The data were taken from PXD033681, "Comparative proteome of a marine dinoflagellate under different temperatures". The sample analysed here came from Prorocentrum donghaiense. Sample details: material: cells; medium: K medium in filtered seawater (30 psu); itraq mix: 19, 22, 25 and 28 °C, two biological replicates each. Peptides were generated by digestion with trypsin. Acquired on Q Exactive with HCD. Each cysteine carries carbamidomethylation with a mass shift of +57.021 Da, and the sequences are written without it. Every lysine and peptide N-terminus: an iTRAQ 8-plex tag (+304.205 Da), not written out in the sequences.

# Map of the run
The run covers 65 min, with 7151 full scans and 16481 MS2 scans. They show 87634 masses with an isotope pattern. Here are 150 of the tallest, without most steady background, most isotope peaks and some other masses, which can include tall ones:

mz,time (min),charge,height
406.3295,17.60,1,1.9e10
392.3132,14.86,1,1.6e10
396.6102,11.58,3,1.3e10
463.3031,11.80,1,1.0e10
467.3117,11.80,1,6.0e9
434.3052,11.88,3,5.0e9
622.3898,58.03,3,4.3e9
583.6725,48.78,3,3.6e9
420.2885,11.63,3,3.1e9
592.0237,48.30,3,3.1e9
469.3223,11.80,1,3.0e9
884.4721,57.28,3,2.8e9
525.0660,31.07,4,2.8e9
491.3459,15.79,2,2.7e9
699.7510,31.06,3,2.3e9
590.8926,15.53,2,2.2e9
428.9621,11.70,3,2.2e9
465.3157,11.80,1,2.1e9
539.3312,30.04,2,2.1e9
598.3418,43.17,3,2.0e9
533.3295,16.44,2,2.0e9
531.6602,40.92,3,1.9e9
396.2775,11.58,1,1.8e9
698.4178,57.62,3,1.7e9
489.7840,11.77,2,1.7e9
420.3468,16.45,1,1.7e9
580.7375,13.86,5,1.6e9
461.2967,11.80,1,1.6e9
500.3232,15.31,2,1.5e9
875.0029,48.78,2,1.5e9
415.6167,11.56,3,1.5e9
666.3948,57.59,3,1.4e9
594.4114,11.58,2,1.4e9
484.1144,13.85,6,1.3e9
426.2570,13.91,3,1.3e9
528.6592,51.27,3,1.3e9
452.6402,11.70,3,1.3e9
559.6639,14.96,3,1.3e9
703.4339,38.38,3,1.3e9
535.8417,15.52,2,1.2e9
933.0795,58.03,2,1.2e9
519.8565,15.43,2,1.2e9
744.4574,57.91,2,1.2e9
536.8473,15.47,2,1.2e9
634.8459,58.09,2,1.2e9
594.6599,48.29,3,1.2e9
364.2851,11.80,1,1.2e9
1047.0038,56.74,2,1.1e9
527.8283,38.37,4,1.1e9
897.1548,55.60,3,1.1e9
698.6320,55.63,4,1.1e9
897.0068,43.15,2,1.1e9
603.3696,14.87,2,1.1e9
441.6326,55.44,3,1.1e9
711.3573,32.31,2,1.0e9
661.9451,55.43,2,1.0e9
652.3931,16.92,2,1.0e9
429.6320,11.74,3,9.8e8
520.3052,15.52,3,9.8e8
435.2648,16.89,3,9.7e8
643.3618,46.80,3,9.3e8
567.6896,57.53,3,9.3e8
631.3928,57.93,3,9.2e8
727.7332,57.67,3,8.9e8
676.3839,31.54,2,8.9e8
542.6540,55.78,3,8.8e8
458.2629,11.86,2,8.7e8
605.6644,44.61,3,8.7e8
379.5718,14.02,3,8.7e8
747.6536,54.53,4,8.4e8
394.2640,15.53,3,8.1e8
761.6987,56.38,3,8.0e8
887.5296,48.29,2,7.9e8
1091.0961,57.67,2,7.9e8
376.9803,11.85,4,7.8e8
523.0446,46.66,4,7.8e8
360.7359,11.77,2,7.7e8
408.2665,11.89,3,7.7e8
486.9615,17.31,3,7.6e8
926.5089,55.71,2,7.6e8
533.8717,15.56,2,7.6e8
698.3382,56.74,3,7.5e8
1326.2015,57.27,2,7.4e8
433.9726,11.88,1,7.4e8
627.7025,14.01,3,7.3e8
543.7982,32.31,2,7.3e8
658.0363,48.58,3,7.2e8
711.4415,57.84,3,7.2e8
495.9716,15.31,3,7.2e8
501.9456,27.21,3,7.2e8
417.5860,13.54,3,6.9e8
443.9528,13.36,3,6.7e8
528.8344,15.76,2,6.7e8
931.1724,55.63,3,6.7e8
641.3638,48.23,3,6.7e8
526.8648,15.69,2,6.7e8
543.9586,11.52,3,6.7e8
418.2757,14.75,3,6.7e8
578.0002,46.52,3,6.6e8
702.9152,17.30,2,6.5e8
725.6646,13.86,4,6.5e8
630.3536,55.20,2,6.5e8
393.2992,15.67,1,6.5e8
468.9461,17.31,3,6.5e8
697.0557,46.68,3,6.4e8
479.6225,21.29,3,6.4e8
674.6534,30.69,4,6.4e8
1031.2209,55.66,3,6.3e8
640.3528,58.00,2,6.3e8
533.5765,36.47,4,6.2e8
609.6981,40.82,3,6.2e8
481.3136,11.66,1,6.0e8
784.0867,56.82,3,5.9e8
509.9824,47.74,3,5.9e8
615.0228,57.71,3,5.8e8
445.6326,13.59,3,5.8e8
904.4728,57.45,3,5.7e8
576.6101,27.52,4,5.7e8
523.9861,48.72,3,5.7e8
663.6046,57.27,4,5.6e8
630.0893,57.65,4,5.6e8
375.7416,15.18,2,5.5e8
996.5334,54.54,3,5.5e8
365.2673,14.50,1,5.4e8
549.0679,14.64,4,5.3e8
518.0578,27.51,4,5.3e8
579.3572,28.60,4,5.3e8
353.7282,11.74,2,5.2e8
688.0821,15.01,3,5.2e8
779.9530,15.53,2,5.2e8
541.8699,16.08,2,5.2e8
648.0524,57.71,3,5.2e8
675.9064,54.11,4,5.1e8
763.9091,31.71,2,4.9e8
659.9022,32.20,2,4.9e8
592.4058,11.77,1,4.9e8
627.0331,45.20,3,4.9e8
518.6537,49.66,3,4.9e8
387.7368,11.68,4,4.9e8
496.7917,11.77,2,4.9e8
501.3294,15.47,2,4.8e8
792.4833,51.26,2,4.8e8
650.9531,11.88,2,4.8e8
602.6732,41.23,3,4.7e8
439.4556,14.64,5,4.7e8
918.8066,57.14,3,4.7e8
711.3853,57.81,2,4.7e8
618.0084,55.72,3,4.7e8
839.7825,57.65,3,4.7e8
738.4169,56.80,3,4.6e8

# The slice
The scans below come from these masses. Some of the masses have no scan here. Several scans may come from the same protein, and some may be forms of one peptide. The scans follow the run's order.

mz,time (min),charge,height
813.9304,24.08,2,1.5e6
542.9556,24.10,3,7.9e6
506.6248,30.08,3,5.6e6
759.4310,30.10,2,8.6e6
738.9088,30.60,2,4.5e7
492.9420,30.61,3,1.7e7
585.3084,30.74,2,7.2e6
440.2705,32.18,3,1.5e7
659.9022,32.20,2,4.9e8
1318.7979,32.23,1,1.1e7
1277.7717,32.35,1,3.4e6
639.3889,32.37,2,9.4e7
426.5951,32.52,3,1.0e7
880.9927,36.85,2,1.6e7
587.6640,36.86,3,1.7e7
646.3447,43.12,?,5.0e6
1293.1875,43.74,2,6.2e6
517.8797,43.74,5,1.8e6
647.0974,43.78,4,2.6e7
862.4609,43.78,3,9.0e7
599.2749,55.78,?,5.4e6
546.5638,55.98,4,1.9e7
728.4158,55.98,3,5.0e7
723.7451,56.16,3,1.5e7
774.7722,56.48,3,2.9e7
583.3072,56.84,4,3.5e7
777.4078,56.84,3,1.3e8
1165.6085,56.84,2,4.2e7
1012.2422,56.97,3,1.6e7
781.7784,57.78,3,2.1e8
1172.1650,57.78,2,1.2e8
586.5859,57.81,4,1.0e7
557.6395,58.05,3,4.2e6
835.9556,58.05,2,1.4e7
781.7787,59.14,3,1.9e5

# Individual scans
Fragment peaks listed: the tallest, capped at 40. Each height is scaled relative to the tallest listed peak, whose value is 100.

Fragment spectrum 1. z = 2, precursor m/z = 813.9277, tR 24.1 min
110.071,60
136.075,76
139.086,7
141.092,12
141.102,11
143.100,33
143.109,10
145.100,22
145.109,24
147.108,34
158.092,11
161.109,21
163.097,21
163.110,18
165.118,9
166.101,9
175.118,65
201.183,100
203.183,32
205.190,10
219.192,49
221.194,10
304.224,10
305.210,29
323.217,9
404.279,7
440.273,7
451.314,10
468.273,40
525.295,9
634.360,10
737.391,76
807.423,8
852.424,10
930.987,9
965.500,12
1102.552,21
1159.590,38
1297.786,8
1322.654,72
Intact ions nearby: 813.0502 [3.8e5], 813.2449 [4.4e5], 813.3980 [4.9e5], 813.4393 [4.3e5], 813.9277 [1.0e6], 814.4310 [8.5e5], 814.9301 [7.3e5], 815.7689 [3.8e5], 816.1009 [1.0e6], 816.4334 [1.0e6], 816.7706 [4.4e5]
Peak identities: 136.075 immonium Y, 737.391 y6, 175.118 y1, 110.071 immonium H, 468.273 b1, 1159.590 y10, 305.210 intact tag, 1102.552 y9, 965.500 y8, 158.092 y1-NH3, 852.424 y7, 634.360 a3, 525.295 b2
Sequences that fit:
1) YGHLDQSLYAR, good

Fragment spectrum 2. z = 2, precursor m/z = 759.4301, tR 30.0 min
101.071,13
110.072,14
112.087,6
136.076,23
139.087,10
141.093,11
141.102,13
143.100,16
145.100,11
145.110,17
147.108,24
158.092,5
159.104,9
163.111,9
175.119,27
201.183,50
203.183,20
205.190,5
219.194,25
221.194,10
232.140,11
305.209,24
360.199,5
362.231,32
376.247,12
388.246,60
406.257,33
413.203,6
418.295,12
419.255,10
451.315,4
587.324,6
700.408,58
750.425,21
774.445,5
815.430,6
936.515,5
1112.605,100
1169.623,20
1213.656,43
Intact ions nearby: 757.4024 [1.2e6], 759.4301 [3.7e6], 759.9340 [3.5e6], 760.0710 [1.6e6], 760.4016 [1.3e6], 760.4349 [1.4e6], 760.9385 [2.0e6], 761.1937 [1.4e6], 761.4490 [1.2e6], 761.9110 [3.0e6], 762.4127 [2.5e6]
Peak identities: 1112.605 y10, 700.408 y6, 406.257 b1, 175.119 y1, 305.209 intact tag, 750.425 p-H2O++, 101.071 immonium Q, 232.140 y2, 413.203 internal PTVD, 587.324 y5, 112.087 immonium R-NH3, 815.430 y7, 158.092 y1-NH3, 360.199 y3
Sequences that fit:
1) TPTVDLNLQGR, firm

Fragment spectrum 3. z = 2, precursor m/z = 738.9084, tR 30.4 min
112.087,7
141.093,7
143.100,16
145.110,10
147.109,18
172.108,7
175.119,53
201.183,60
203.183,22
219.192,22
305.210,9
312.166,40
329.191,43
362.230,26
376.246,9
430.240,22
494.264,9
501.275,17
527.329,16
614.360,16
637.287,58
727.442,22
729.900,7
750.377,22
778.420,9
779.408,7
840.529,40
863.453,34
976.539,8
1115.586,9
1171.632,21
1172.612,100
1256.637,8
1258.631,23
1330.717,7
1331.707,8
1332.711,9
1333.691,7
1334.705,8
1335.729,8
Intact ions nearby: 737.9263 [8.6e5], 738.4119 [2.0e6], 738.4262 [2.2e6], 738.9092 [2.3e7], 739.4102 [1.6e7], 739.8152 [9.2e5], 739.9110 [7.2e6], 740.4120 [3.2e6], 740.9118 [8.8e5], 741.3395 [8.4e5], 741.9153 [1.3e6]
Peak identities: 637.287 b3, 175.119 y1, 329.191 y3, 312.166 y3-NH3, 840.529 y8, 863.453 b5, 362.230 b1, 430.240 y4, 750.377 b4, 727.442 y7, 501.275 y5, 614.360 y6, 494.264 a2, 1115.586 y10, 305.210 intact tag, 976.539 b6, 729.900 p-H2O++, 112.087 immonium R-NH3
Sequences that fit:
1) GCDILIATPGR, firm

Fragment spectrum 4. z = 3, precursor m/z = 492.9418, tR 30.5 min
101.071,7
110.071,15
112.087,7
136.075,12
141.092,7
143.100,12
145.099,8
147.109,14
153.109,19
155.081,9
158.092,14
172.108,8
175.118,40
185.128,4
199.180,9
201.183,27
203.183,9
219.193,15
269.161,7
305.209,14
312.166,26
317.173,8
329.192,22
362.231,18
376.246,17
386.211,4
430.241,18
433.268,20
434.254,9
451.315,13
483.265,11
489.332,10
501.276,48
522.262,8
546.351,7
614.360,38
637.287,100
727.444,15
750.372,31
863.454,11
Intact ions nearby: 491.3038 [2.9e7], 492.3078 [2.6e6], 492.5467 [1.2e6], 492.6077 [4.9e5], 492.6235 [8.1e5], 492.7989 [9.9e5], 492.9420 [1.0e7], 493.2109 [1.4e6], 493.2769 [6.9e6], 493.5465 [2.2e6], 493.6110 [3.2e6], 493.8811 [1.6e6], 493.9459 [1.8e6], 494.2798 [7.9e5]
Same neutral mass as scan 3, at another charge and at about the same time. Shared peaks include scan 3's b4, b5, y1, y3, y4, y5, y6 and y7.
Peak identities: 637.287 b3, 501.276 y5, 175.118 y1, 614.360 y6, 750.372 b4, 312.166 y3-NH3, 329.192 y3, 430.241 y4, 362.231 b1, 727.444 y7, 305.209 intact tag, 158.092 y1-NH3, 863.454 b5, 483.265 y5-H2O, 155.081 internal PG, 522.262 b2, 112.087 immonium R-NH3, 185.128 internal IA
Sequences that fit:
1) GCDILIATPGR, firm

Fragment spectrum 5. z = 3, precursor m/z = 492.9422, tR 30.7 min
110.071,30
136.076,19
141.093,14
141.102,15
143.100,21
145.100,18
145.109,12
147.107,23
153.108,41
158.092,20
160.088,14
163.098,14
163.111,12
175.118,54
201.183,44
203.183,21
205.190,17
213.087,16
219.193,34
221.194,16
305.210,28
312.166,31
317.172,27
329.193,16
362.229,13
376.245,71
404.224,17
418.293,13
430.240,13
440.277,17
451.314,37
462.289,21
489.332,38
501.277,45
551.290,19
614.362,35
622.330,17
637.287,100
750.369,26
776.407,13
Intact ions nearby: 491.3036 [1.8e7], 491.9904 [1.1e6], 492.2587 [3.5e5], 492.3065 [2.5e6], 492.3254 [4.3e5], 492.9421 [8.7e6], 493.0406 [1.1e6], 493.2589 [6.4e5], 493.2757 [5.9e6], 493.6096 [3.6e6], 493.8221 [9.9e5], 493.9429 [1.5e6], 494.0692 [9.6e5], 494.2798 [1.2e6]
The same precursor as scan 4 and at about the same time. The peaks in common include that scan's b1, b3, b4, y1, y3, y4, y5 and y6.
Peak identities: 637.287 b3, 175.118 y1, 501.277 y5, 614.362 y6, 312.166 y3-NH3, 305.210 intact tag, 750.369 b4, 158.092 y1-NH3, 329.193 y3, 430.240 y4, 362.229 b1
Sequences that fit:
1) GCDILIATPGR, firm

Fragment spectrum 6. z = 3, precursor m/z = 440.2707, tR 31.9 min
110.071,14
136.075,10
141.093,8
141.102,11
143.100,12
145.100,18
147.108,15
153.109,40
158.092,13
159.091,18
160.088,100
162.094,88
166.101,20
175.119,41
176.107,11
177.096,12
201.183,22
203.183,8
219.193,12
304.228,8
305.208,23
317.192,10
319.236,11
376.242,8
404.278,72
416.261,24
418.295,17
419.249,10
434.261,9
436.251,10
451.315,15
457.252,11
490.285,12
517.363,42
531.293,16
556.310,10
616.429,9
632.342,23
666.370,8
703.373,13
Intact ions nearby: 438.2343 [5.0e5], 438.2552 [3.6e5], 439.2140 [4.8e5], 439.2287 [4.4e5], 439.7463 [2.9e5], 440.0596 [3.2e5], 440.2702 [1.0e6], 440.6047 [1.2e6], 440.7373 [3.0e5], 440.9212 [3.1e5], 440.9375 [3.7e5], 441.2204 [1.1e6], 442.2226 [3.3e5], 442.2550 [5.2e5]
Peak identities: 404.278 b1, 517.363 b2, 175.119 y1, 416.261 y4, 632.342 y6, 531.293 y5, 703.373 y7, 158.092 y1-NH3, 317.192 y3, 434.261 p-H2O+++, 616.429 b3
Sequences that fit:
1) VLVATDVAAR, firm

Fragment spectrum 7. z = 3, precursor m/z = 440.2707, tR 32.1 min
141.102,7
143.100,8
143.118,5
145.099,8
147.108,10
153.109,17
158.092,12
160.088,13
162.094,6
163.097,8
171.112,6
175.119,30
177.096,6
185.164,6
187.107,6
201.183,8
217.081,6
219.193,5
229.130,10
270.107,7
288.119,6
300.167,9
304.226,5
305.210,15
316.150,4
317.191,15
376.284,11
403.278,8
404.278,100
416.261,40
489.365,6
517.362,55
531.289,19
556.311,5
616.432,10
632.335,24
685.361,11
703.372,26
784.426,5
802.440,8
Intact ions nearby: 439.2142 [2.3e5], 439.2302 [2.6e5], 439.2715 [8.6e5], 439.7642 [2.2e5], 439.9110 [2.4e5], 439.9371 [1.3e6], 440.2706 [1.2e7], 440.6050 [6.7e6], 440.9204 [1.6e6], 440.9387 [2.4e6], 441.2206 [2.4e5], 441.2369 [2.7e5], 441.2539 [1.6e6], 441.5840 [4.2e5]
The same precursor as scan 6 and at about the same time. Recurring here: scan 6's b2, b3, y1, y3, y4, y5, y6 and y7.
Peak identities: 404.278 b1, 517.362 b2, 416.261 y4, 175.119 y1, 703.372 y7, 632.335 y6, 531.289 y5, 317.191 y3, 305.210 intact tag, 158.092 y1-NH3, 376.284 a1, 685.361 y7-H2O, 616.432 b3, 229.130 y2-NH3, 300.167 y3-NH3, 802.440 y8, 270.107 internal ATD-H2O, 489.365 a2, 288.119 internal ATD, 217.081 internal TD, 171.112 internal VA, 784.426 y8-H2O, 143.118 internal VA-CO, 316.150 internal TDV
Sequences that fit:
1) VLVATDVAAR, firm

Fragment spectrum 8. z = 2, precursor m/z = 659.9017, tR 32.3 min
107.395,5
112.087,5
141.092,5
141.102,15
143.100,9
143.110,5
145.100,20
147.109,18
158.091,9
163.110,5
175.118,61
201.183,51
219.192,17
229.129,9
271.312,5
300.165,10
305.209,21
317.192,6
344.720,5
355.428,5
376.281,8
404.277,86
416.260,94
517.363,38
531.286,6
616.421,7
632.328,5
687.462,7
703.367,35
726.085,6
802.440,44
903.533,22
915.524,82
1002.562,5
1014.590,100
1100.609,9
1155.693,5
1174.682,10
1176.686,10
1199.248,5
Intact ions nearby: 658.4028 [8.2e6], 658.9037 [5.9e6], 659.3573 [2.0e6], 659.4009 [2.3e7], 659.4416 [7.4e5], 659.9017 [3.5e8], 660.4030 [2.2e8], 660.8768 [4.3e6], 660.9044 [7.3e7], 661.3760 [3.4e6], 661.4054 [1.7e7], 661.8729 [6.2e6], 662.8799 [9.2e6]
The same neutral mass as scan 6, at another charge and at about the same time. Shared peaks include scan 6's b1, b2, y1, y3, y4, y5, y6 and y7.
Peak identities: 416.260 y4, 404.277 b1, 915.524 y9, 175.118 y1, 802.440 y8, 517.363 b2, 703.367 y7, 903.533 b6, 305.209 intact tag, 300.165 y3-NH3, 158.091 y1-NH3, 229.129 y2-NH3, 376.281 a1, 687.462 b4, 531.286 y5, 317.192 y3, 632.328 y6, 112.087 immonium R-NH3
Sequences that fit:
1) VLVATDVAAR, firm

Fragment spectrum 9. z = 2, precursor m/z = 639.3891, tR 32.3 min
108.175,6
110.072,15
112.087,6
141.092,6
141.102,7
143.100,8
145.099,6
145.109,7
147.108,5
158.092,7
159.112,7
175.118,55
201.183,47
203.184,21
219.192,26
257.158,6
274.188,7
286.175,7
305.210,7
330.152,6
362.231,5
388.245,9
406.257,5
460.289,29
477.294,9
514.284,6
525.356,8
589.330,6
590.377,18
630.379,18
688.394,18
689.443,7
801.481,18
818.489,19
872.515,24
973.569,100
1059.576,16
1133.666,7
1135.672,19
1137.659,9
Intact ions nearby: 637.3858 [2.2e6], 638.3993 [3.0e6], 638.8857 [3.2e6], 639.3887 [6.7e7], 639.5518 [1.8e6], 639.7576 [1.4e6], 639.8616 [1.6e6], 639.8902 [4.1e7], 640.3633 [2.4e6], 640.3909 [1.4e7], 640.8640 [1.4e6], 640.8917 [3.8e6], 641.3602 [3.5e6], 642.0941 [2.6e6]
Peak identities: 175.118 y1, 460.289 y4, 872.515 y8, 818.489 b5, 630.379 p-H2O++, 801.481 y7, 688.394 y6, 590.377 b3, 477.294 b2, 286.175 internal VSV, 305.210 intact tag, 158.092 y1-NH3, 274.188 y2, 689.443 b4, 257.158 y2-NH3, 589.330 y5, 112.087 immonium R-NH3, 406.257 b1
Sequences that fit:
1) TALVEVSVR, firm

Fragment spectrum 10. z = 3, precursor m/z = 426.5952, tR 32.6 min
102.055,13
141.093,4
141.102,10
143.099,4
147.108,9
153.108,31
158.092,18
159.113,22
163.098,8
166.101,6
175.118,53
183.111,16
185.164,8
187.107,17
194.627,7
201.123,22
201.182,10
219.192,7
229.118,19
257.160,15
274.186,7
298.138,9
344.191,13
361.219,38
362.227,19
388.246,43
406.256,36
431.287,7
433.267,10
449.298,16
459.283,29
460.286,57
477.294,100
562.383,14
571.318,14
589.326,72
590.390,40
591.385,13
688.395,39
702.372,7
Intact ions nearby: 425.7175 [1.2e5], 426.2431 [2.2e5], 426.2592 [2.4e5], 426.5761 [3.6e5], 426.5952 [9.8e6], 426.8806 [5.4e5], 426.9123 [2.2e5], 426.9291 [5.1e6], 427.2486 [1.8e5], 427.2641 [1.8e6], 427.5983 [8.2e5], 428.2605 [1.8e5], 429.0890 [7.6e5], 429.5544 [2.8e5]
Same neutral mass as scan 9, at another charge and at about the same time. Shared peaks include that scan's b1, b2, y1, y2, y4, y5 and y6.
Peak identities: 477.294 b2, 589.326 y5, 460.286 y4, 175.118 y1, 688.395 y6, 361.219 y3, 406.256 b1, 459.283 b2-H2O, 201.123 internal VE-CO, 159.113 internal VS-CO, 229.118 internal VE, 158.092 y1-NH3, 187.107 internal VS, 449.298 a2, 257.160 y2-NH3, 562.383 a3, 571.318 y5-H2O, 344.191 y3-NH3, 102.055 immonium E, 274.186 y2
Sequences that fit:
1) TALVEVSVR, firm

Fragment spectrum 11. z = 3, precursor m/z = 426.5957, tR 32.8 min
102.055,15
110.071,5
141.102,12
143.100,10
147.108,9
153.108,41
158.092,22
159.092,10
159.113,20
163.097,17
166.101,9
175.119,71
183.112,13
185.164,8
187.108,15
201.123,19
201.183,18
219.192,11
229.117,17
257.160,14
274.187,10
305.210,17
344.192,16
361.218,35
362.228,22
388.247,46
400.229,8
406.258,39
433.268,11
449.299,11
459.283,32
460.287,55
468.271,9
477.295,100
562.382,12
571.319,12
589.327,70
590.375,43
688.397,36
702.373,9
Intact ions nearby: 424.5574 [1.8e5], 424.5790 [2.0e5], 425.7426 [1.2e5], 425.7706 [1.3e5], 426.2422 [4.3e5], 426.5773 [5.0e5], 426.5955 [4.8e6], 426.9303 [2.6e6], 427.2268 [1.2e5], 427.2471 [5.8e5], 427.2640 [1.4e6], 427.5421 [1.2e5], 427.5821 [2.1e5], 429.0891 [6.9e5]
The same precursor as scan 10 and at about the same time. Recurring here: scan 10's b1, b2, y1, y2, y3, y4, y5 and y6.
Peak identities: 477.295 b2, 175.119 y1, 589.327 y5, 460.287 y4, 590.375 b3, 406.258 b1, 688.397 y6, 361.218 y3, 459.283 b2-H2O, 158.092 y1-NH3, 159.113 internal VS-CO, 201.123 internal VE-CO, 305.210 intact tag, 229.117 internal VE, 344.192 y3-NH3, 102.055 immonium E, 187.108 internal VS, 257.160 y2-NH3, 571.319 y5-H2O, 562.382 a3, 449.299 a2, 274.187 y2
Sequences that fit:
1) TALVEVSVR, firm

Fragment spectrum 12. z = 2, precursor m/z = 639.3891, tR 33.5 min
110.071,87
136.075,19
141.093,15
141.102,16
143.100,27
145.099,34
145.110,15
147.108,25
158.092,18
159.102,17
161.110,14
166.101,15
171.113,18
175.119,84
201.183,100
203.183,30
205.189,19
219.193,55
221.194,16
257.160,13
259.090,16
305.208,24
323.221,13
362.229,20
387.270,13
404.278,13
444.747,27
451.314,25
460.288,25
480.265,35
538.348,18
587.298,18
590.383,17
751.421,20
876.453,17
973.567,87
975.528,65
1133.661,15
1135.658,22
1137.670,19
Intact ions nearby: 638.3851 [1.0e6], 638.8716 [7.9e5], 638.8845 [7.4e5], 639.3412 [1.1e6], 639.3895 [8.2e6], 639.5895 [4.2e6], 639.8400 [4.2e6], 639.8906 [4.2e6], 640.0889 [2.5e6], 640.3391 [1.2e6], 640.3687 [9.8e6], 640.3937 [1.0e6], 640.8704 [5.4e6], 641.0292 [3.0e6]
Same precursor as scan 9. The peaks in common include scan 9's b3, y1 and y4.
Peak identities: 175.119 y1, 460.288 y4, 158.092 y1-NH3, 590.383 b3, 257.160 y2-NH3
Sequences that fit:
1) TALVEVSVR, good

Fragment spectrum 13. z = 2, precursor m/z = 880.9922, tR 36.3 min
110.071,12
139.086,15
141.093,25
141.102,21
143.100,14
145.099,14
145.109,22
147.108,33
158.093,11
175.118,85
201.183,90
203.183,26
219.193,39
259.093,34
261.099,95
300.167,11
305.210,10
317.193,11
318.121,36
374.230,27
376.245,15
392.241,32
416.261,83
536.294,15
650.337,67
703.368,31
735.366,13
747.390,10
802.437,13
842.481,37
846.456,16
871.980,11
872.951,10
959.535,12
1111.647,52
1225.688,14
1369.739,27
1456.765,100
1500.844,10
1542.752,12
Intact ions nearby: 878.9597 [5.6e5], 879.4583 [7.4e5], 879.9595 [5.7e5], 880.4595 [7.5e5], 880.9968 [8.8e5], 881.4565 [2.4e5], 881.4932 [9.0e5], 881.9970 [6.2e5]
Relative to scan 6, this peptide measures about 442.18 Da heavier. The peaks in common include that scan's y1, y3, y4 and y7. Moved by the same mass: that scan's b1 to 846.456 (b6 here), b2 to 959.535 (b7 here).
Peak identities: 175.118 y1, 416.261 y4, 650.337 b4, 1111.647 y11, 392.241 b1, 703.368 y7, 1369.739 y14, 846.456 b6, 536.294 b3, 1225.688 y12, 802.437 y8, 959.535 b7, 871.980 p-H2O++, 317.193 y3, 158.093 y1-NH3, 300.167 y3-NH3, 305.210 intact tag, 747.390 b5
Sequences that fit:
1) SGSNPVLVATDVAAR, firm

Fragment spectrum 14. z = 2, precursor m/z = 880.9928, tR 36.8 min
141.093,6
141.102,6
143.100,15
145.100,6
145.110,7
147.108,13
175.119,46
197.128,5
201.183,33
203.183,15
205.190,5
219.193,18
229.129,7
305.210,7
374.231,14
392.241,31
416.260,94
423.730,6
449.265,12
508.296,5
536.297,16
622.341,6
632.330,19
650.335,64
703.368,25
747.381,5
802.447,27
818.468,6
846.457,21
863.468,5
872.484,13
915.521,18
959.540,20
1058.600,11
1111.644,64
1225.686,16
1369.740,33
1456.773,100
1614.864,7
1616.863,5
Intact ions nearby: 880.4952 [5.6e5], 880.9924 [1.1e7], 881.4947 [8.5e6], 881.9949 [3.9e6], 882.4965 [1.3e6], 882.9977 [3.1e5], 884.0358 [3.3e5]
The same precursor as scan 13. Recurring here: that scan's b7, y1, y4, y7, y8, y11, y12 and y14.
Peak identities: 416.260 y4, 650.335 b4, 1111.644 y11, 175.119 y1, 1369.740 y14, 392.241 b1, 802.447 y8, 703.368 y7, 846.457 b6, 959.540 b7, 632.330 y6, 915.521 y9, 1225.686 y12, 536.297 b3, 872.484 p-NH3++, 449.265 b2, 1058.600 b8, 305.210 intact tag, 229.129 y2-NH3, 818.468 a6, 622.341 a4, 197.128 internal PV, 508.296 a3, 747.381 b5
Sequences that fit:
1) SGSNPVLVATDVAAR, firm

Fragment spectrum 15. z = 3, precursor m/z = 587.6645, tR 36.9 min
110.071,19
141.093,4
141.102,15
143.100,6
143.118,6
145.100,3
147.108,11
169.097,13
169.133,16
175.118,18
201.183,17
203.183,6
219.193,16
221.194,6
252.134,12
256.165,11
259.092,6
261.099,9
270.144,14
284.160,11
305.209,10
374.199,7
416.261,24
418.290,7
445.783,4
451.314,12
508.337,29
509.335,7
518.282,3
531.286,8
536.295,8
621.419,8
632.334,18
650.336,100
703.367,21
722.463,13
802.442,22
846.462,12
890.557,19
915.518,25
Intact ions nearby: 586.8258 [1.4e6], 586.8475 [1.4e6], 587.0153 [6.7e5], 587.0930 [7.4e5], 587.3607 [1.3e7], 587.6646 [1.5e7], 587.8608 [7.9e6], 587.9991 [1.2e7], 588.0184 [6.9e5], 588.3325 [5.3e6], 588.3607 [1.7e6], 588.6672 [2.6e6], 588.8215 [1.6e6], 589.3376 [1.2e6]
Same neutral mass as scan 14, in a different charge state and at about the same time. The peaks in common include that scan's b4, b6, y1, y4, y6, y7, y8 and y9.
Peak identities: 650.336 b4, 915.518 y9, 416.261 y4, 802.442 y8, 703.367 y7, 175.118 y1, 632.334 y6, 846.462 b6, 305.209 intact tag, 536.295 b3, 531.286 y5, 518.282 b3-H2O
Sequences that fit:
1) SGSNPVLVATDVAAR, firm

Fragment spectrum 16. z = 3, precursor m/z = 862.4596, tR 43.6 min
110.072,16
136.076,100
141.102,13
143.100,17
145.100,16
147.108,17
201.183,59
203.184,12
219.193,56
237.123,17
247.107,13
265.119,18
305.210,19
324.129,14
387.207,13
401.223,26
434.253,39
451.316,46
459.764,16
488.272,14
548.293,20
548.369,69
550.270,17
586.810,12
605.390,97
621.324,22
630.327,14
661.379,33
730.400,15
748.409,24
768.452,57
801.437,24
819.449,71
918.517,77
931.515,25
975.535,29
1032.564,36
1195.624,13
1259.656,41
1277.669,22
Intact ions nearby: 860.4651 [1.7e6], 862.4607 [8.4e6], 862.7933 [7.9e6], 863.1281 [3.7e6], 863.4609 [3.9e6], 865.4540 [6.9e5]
Peak identities: 136.076 immonium Y, 605.390 y3, 918.517 b7, 819.449 b6, 548.369 y2, 768.452 y4, 451.316 y1, 1259.656 b12-H2O, 434.253 b1, 1032.564 b9, 661.379 b4, 975.535 b8, 931.515 y5, 801.437 b6-H2O, 748.409 b5, 1277.669 b12, 548.293 b3, 305.210 intact tag, 265.119 internal YT, 237.123 internal YT-CO, 730.400 b5-H2O, 1195.624 y7, 247.107 internal YT-H2O
Sequences that fit:
1) EGGISAVGGTGSIYTYYGPK, firm

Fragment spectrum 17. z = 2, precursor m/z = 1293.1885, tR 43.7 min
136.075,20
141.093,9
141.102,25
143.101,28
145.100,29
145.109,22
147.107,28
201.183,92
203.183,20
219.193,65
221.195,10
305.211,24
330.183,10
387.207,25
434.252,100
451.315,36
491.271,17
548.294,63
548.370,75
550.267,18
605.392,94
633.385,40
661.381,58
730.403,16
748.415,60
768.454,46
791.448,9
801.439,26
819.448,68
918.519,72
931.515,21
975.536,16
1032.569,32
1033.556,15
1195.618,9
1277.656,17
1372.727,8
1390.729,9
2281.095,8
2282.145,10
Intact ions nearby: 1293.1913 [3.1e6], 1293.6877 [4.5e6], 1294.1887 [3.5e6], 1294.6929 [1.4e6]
Same neutral mass as scan 16, at another charge and at about the same time. The peaks in common include scan 16's b9, b12, y1, y2, y3, y4, y5 and y7.
Peak identities: 434.252 b1, 605.392 y3, 548.370 y2, 918.519 b7, 819.448 b6, 548.294 b3, 748.415 b5, 661.381 b4, 768.454 y4, 633.385 a4, 451.315 y1, 1032.569 b9, 801.439 b6-H2O, 305.211 intact tag, 931.515 y5, 136.075 immonium Y, 491.271 b2, 1277.656 b12, 975.536 b8, 730.403 b5-H2O, 1195.618 y7, 791.448 a6, 1390.729 b13, 1372.727 b13-H2O
Sequences that fit:
1) EGGISAVGGTGSIYTYYGPK, firm

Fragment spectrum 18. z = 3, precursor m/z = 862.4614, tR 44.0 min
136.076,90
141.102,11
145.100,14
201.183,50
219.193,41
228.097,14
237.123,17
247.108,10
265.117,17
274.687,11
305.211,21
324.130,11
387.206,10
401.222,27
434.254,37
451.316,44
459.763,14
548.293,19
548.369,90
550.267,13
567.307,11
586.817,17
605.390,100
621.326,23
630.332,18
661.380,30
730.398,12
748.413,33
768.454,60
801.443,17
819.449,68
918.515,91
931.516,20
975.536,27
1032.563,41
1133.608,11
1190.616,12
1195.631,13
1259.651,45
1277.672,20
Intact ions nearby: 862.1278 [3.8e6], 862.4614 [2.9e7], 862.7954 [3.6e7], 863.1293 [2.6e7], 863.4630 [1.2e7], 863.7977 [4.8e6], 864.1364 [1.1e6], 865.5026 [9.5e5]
Same neutral mass as scan 17, in a different charge state and at about the same time. The peaks in common include scan 17's b9, b12, y1, y2, y3, y4, y5 and y7.
Peak identities: 605.390 y3, 918.515 b7, 136.076 immonium Y, 548.369 y2, 819.449 b6, 768.454 y4, 1259.651 b12-H2O, 451.316 y1, 1032.563 b9, 434.254 b1, 748.413 b5, 661.380 b4, 975.536 b8, 305.211 intact tag, 1277.672 b12, 931.516 y5, 548.293 b3, 265.117 internal YT, 237.123 internal YT-CO, 801.443 b6-H2O, 1195.631 y7, 1190.616 b11, 730.398 b5-H2O, 1133.608 b10, 274.687 y2++, 247.108 internal YT-H2O
Sequences that fit:
1) EGGISAVGGTGSIYTYYGPK, firm

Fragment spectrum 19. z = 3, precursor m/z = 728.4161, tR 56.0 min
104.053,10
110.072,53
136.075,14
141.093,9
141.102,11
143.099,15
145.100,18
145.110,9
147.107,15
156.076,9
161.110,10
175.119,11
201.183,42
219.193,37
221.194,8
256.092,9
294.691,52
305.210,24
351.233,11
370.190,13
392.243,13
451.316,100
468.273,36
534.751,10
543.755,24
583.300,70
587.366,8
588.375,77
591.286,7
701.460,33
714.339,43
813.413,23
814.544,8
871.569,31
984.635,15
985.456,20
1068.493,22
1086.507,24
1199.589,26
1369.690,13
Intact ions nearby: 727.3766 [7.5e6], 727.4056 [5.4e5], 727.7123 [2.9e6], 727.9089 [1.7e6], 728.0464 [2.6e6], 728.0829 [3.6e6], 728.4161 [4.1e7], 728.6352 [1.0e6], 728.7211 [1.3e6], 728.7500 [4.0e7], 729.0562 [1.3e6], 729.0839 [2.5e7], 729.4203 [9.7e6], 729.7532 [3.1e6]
Peak identities: 451.316 y1, 588.375 y2, 583.300 b2, 110.072 immonium H, 294.691 y2++, 714.339 b3, 468.273 b1, 701.460 y3, 871.569 y5, 1199.589 b8, 1086.507 b7, 305.210 intact tag, 813.413 b4, 1068.493 b7-H2O, 985.456 b6, 136.075 immonium Y, 1369.690 b10, 351.233 y3++, 104.053 immonium M, 814.544 y4
Sequences that fit:
1) YN(deam)MVGDTLIGIIHK, tentative
2) YN(deam)MVGDTLLGIIHK, speculative
The I/L forms fit the peaks equally well.

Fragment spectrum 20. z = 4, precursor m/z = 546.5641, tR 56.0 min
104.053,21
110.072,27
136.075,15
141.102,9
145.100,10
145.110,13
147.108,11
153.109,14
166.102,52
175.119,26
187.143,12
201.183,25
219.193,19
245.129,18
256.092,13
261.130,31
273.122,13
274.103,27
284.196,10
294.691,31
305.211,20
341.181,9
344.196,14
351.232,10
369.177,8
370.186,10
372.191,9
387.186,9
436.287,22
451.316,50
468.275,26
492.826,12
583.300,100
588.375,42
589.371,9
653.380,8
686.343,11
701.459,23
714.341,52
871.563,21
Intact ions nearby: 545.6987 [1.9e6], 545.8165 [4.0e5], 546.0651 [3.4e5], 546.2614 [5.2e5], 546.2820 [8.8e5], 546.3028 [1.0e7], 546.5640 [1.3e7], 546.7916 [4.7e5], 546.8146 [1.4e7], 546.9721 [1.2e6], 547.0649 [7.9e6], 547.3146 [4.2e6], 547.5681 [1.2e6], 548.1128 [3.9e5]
Peak identities: 583.300 b2, 714.341 b3, 451.316 y1, 588.375 y2, 294.691 y2++, 274.103 internal GDT, 110.072 immonium H, 468.275 b1, 701.459 y3, 436.287 y5++, 871.563 y5, 104.053 immonium M, 305.211 intact tag, 136.075 immonium Y, 256.092 internal GDT-H2O, 492.826 y6++, 686.343 a3, 284.196 internal LIG, 351.232 y3++, 387.186 internal GDTL
Sequences that fit:
1) YN(deam)MVGDTLIGIIHK, tentative
2) YN(deam)MVGDTLLGIIHK, speculative
The I/L forms fit the peaks equally well.

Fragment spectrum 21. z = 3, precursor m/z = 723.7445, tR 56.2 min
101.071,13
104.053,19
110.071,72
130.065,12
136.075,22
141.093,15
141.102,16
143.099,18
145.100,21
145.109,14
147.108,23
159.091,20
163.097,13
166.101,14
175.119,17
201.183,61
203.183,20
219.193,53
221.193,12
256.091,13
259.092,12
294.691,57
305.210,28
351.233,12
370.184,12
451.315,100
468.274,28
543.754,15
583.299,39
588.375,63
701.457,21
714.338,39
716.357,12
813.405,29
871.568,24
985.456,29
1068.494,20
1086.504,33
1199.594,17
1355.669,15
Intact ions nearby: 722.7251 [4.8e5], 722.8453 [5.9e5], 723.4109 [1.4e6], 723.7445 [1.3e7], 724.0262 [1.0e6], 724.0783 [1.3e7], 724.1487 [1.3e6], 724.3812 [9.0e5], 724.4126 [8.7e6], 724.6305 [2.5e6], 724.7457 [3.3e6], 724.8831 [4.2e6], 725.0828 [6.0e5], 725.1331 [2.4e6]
Peak identities: 451.315 y1, 110.071 immonium H, 588.375 y2, 294.691 y2++, 714.338 b3, 583.299 b2, 1086.504 b7, 985.456 b6, 813.405 b4, 305.210 intact tag, 468.274 b1, 871.568 y5, 136.075 immonium Y, 701.457 y3, 1068.494 b7-H2O, 104.053 immonium M, 1199.594 b8, 1355.669 b10, 351.233 y3++
Sequences that fit:
1) YN(deam)MVGDTLVGIIHK, firm

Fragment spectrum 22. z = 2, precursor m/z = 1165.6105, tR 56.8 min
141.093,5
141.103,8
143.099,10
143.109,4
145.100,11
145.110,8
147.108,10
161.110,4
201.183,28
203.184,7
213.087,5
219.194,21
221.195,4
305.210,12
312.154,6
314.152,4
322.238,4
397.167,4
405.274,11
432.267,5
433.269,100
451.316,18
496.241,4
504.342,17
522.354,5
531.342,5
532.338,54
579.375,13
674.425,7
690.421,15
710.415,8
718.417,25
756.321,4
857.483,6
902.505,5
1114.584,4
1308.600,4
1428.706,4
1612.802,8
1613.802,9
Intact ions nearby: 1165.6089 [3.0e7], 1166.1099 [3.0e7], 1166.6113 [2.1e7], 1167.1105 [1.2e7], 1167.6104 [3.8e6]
Peak identities: 433.269 b1, 532.338 b2, 718.417 b3, 451.316 y1, 504.342 a2, 690.421 a3, 579.375 y3, 305.210 intact tag, 405.274 a1, 1613.802 y12 iso1, 1612.802 y12, 710.415 y4, 857.483 y5, 312.154 internal PDV, 213.087 internal PD, 522.354 y2, 902.505 b5, 1428.706 y10, 1114.584 b7, 496.241 internal PSPDV
Sequences that fit:
1) QVWPSPDVMEFMGAK, firm

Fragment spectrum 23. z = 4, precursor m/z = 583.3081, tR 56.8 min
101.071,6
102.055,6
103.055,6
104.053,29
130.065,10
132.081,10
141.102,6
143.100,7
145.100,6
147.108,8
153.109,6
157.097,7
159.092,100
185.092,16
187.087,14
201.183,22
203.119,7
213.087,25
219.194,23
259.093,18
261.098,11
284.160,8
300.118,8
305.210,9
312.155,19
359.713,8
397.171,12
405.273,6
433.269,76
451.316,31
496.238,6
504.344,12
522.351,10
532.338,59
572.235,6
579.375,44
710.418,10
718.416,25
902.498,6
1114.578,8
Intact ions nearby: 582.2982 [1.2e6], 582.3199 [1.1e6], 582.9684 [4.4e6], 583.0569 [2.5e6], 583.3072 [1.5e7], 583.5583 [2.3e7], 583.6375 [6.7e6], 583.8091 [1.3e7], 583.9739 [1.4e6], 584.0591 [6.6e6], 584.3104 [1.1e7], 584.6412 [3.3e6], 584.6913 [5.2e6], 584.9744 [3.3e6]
The same neutral mass as scan 22, in a different charge state and at about the same time. The peaks in common include that scan's b2, b3, b5, b7, y1, y2, y3 and y4.
Peak identities: 159.092 immonium W, 433.269 b1, 532.338 b2, 579.375 y3, 451.316 y1, 104.053 immonium M, 213.087 internal PD, 718.416 b3, 312.155 internal PDV, 185.092 internal PS, 504.344 a2, 397.171 internal PSPD, 710.418 y4, 522.351 y2, 305.210 intact tag, 300.118 internal SPD, 1114.578 b7, 157.097 internal PS-CO, 405.273 a1, 572.235 internal PDVME, 101.071 immonium Q, 496.238 internal PSPDV, 102.055 immonium E, 902.498 b5
Sequences that fit:
1) QVWPSPDVMEFMGAK, firm

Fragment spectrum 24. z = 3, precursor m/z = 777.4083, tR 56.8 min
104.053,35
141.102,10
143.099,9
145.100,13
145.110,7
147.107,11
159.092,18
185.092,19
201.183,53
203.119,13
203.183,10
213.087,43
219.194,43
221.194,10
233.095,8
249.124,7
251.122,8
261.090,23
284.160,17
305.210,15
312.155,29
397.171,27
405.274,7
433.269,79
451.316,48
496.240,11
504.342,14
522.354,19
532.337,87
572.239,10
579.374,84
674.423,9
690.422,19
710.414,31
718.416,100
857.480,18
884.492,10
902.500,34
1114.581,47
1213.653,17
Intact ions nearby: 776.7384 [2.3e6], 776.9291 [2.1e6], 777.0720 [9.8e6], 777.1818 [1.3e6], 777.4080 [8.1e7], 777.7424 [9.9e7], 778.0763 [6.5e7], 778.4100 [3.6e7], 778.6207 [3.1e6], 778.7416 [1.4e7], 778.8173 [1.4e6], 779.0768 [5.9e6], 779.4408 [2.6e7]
Same neutral mass as scan 23, in a different charge state and at about the same time. Shared peaks include that scan's b2, b3, b5, b7, y1, y2, y3 and y4.
Peak identities: 718.416 b3, 532.337 b2, 579.374 y3, 433.269 b1, 451.316 y1, 1114.581 b7, 213.087 internal PD, 104.053 immonium M, 902.500 b5, 710.414 y4, 312.155 internal PDV, 397.171 internal PSPD, 261.090 internal ME, 522.354 y2, 690.422 a3, 185.092 internal PS, 159.092 immonium W, 857.480 y5, 1213.653 b8, 305.210 intact tag, 504.342 a2, 496.240 internal PSPDV, 884.492 b5-H2O, 572.239 internal PDVME, 233.095 internal ME-CO, 405.274 a1
Sequences that fit:
1) QVWPSPDVMEFMGAK, firm

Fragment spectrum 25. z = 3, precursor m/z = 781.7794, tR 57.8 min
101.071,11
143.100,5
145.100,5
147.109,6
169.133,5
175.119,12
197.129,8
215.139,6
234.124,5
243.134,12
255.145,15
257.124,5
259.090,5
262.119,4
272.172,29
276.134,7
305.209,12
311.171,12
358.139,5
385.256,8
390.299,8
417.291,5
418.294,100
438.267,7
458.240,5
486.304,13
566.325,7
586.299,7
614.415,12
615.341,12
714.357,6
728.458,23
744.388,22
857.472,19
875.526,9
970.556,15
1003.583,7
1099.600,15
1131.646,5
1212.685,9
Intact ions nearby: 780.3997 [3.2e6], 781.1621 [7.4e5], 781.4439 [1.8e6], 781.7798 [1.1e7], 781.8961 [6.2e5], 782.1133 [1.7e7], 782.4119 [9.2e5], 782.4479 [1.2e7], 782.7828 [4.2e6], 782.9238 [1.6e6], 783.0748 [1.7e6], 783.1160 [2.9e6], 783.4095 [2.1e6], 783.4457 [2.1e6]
Peak identities: 418.294 b1, 272.172 y2, 728.458 b4, 744.388 y6, 857.472 y7, 1099.600 y9, 255.145 y2-NH3, 970.556 y8, 486.304 y4, 614.415 b3, 175.119 y1, 311.171 internal PVN, 243.134 internal LE, 615.341 y5, 101.071 immonium Q, 1212.685 y10, 875.526 b5, 385.256 y3, 197.129 internal PV, 390.299 a1, 586.299 internal PVNFQ, 276.134 internal FQ, 1003.583 b6, 714.357 internal PVNFQQ, 215.139 internal TL, 259.090 internal EE, 458.240 internal PVNF, 257.124 internal QQ, 169.133 internal PV-CO, 1131.646 b7, 234.124 internal NF-CO, 262.119 internal NF
Sequences that fit:
1) LPVNFQQLELIEETLPR, firm

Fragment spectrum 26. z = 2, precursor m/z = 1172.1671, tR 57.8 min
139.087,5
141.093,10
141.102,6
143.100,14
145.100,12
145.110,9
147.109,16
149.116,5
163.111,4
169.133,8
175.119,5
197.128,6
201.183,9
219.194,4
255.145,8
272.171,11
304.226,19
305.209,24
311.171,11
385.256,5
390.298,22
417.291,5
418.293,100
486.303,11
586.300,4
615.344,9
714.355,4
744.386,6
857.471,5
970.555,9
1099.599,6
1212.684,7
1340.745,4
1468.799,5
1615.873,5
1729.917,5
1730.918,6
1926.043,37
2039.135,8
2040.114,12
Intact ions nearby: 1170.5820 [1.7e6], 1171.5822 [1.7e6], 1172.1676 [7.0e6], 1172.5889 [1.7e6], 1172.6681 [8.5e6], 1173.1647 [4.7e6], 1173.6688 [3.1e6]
The same neutral mass as scan 25, at another charge and at about the same time. The peaks in common include scan 25's y3, y4, y5, y6, y7, y8, y9 and y10.
Peak identities: 418.293 b1, 1926.043 y16, 390.298 a1, 272.171 y2, 486.303 y4, 311.171 internal PVN, 970.555 y8, 615.344 y5, 169.133 internal PV-CO, 255.145 y2-NH3, 1212.684 y10, 1730.918 y14 iso1, 744.386 y6, 197.128 internal PV, 1099.599 y9, 175.119 y1, 1468.799 y12, 857.471 y7, 1729.917 y14, 1615.873 y13, 385.256 y3, 586.300 internal PVNFQ, 714.355 internal PVNFQQ, 1340.745 y11
Sequences that fit:
1) LPVNFQQLELIEETLPR, firm

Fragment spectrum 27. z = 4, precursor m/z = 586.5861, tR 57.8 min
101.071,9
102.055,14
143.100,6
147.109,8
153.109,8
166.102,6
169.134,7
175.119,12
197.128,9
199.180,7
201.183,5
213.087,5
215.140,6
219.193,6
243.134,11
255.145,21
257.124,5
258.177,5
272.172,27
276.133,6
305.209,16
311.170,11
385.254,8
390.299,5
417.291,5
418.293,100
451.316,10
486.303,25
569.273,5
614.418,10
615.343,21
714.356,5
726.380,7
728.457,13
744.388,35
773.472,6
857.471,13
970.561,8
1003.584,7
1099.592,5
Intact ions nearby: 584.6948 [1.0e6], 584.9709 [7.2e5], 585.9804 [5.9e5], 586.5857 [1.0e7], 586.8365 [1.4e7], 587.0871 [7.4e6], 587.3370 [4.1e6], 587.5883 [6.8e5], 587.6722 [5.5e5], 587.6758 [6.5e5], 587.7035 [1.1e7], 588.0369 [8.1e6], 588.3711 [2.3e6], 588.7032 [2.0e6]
Same neutral mass as scan 25, in a different charge state and at about the same time. Recurring here: scan 25's y2, y3, y4, y5, y6, y7, y8 and y9.
Peak identities: 418.293 b1, 744.388 y6, 272.172 y2, 486.303 y4, 615.343 y5, 255.145 y2-NH3, 102.055 immonium E, 728.457 b4, 857.471 y7, 175.119 y1, 311.170 internal PVN, 243.134 internal LE, 614.418 b3, 101.071 immonium Q, 197.128 internal PV, 385.254 y3, 970.561 y8, 726.380 y6-H2O, 1003.584 b6, 169.134 internal PV-CO, 276.133 internal FQ, 215.140 internal TL, 257.124 internal QQ, 1099.592 y9, 714.356 internal PVNFQQ, 390.299 a1
Sequences that fit:
1) LPVNFQQLELIEETLPR, firm

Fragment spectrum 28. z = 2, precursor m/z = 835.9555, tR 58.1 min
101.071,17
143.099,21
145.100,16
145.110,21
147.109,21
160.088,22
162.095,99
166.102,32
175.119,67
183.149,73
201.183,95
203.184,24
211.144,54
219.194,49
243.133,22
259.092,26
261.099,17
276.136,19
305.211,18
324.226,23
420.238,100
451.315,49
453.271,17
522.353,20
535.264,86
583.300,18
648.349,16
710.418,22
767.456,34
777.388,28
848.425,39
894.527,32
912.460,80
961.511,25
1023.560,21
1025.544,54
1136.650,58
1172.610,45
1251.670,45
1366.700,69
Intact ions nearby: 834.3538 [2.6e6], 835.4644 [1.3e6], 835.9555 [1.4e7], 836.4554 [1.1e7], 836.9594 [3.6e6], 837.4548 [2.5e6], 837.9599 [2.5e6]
Peak identities: 420.238 b1, 535.264 b2, 175.119 y1, 1136.650 y9, 1251.670 y10, 848.425 b5, 777.388 b4, 961.511 b6, 1023.560 y8, 305.211 intact tag, 101.071 immonium Q, 648.349 b3
Sequences that fit:
1) DDIEAIFQLFR, firm

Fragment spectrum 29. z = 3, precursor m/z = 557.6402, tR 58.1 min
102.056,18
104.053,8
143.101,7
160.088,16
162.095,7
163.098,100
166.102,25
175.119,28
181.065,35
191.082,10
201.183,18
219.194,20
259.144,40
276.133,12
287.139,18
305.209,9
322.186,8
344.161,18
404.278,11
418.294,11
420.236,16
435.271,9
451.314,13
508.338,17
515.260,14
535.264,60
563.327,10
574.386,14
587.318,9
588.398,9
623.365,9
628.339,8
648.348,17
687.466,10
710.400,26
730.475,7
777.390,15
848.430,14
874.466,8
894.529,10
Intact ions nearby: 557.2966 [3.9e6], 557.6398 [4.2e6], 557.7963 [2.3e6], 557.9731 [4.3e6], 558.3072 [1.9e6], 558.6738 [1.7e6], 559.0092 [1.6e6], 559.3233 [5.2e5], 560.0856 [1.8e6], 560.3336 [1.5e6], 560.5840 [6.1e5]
Same neutral mass as scan 28, in a different charge state and at about the same time. The peaks in common include scan 28's b1, b2, b3, b4, b5 and y1.
Peak identities: 535.264 b2, 175.119 y1, 710.400 y5, 102.056 immonium E, 648.348 b3, 420.236 b1, 777.390 b4, 848.430 b5, 563.327 y4, 894.529 y7, 305.209 intact tag, 435.271 y3, 322.186 y2
Sequences that fit:
1) DDIEAIFQLFR, firm

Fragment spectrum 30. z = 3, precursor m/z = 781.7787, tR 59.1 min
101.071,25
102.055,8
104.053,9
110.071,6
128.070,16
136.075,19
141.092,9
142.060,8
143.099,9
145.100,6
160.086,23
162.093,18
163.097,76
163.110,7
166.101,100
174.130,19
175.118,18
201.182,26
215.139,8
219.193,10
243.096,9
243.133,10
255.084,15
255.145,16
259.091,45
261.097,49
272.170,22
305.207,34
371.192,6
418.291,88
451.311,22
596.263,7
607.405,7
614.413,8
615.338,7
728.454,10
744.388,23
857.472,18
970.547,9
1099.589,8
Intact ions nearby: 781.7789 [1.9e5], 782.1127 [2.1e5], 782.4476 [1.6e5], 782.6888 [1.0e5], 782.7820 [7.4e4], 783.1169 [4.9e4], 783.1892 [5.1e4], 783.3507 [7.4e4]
The same neutral mass as scan 27, at another charge. Shared peaks include that scan's b4, y1, y2, y5, y6, y7, y8 and y9.
Peak identities: 418.291 b1, 101.071 immonium Q, 744.388 y6, 272.170 y2, 175.118 y1, 857.472 y7, 255.145 y2-NH3, 728.454 b4, 970.547 y8, 102.055 immonium E, 614.413 b3, 1099.589 y9, 615.338 y5, 371.192 internal QLE
Sequences that fit:
1) LPVNFQQLELIEETLPR, firm

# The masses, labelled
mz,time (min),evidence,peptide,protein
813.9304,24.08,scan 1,YGHLDQSLYAR,RNA helicase (A0ABN9S8A1)
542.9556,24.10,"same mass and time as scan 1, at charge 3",YGHLDQSLYAR,RNA helicase (A0ABN9S8A1)
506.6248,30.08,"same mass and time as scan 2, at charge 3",TPTVDLNLQGR,RNA helicase (A0ABN9S8A1)
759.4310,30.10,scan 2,TPTVDLNLQGR,RNA helicase (A0ABN9S8A1)
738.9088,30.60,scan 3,GCDILIATPGR,RNA helicase (A0ABN9U1S2)
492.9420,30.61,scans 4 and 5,GCDILIATPGR,RNA helicase (A0ABN9U1S2)
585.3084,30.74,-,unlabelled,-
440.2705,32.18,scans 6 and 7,VLVATDVAAR,RNA helicase (A0ABN9U1S2)
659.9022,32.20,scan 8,VLVATDVAAR,RNA helicase (A0ABN9U1S2)
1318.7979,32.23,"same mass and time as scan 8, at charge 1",VLVATDVAAR,RNA helicase (A0ABN9U1S2)
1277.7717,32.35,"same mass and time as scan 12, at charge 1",TALVEVSVR,DUF6815 domain-containing protein (A0ABN9V6D5)
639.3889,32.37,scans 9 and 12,TALVEVSVR,DUF6815 domain-containing protein (A0ABN9V6D5)
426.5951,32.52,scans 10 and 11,TALVEVSVR,DUF6815 domain-containing protein (A0ABN9V6D5)
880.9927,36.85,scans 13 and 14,SGSNPVLVATDVAAR,RNA helicase (A0ABN9U1S2)
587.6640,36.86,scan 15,SGSNPVLVATDVAAR,RNA helicase (A0ABN9U1S2)
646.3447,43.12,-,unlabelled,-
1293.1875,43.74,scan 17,EGGISAVGGTGSIYTYYGPK,a variant or close relative of DUF6815 domain-containing protein (A0ABN9V6D5)
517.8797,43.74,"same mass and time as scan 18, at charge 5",EGGISAVGGTGSIYTYYGPK,a variant or close relative of DUF6815 domain-containing protein (A0ABN9V6D5)
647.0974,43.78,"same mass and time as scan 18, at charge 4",EGGISAVGGTGSIYTYYGPK,a variant or close relative of DUF6815 domain-containing protein (A0ABN9V6D5)
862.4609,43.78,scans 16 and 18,EGGISAVGGTGSIYTYYGPK,a variant or close relative of DUF6815 domain-containing protein (A0ABN9V6D5)
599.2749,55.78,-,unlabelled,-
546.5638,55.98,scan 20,YN(deam)MVGDTLIGIIHK (I or L uncertain),DUF6815 domain-containing protein (A0ABN9V6D5)
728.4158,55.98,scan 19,YN(deam)MVGDTLIGIIHK (I or L uncertain),DUF6815 domain-containing protein (A0ABN9V6D5)
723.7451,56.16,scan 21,YN(deam)MVGDTLVGIIHK,DUF6815 domain-containing protein (A0ABN9V6D5)
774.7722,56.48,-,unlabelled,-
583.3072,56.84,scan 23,QVWPSPDVMEFMGAK,DUF6815 domain-containing protein (A0ABN9V6D5)
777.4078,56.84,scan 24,QVWPSPDVMEFMGAK,DUF6815 domain-containing protein (A0ABN9V6D5)
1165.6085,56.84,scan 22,QVWPSPDVMEFMGAK,DUF6815 domain-containing protein (A0ABN9V6D5)
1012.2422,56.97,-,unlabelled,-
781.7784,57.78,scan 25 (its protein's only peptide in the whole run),LPVNFQQLELIEETLPR,Uncharacterized protein (A0ABN9SXL7) (rests on one peptide)
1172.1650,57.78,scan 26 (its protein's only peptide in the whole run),LPVNFQQLELIEETLPR,Uncharacterized protein (A0ABN9SXL7) (rests on one peptide)
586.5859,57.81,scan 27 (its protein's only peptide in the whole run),LPVNFQQLELIEETLPR,Uncharacterized protein (A0ABN9SXL7) (rests on one peptide)
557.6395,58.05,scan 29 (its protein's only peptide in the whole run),DDIEAIFQLFR,Peptidase S49 domain-containing protein (A0ABN9Y263) (rests on one peptide)
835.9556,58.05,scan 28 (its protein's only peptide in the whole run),DDIEAIFQLFR,Peptidase S49 domain-containing protein (A0ABN9Y263) (rests on one peptide)
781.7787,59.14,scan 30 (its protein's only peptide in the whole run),LPVNFQQLELIEETLPR,Uncharacterized protein (A0ABN9SXL7) (rests on one peptide)

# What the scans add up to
- Scans 1 and 2: 2 peptides of RNA helicase (PCOR1329_LOCUS27395, A0ABN9S8A1, Prorocentrum cordatum). These scans cover residues 207-217 and 223-233 of its 460 residues.
- Scans 3, 4, 5, 6, 7, 8, 13, 14 and 15: 3 peptides of RNA helicase (PCOR1329_LOCUS44222, A0ABN9U1S2, Prorocentrum cordatum). These scans cover residues 163-173 and 340-354 of its 407 residues.
- Scans 9, 10, 11, 12, 16, 17, 18, 19, 20, 21, 22, 23 and 24: 5 peptides of DUF6815 domain-containing protein (PCOR1329_LOCUS55103, A0ABN9V6D5, Prorocentrum cordatum) or of its close relatives.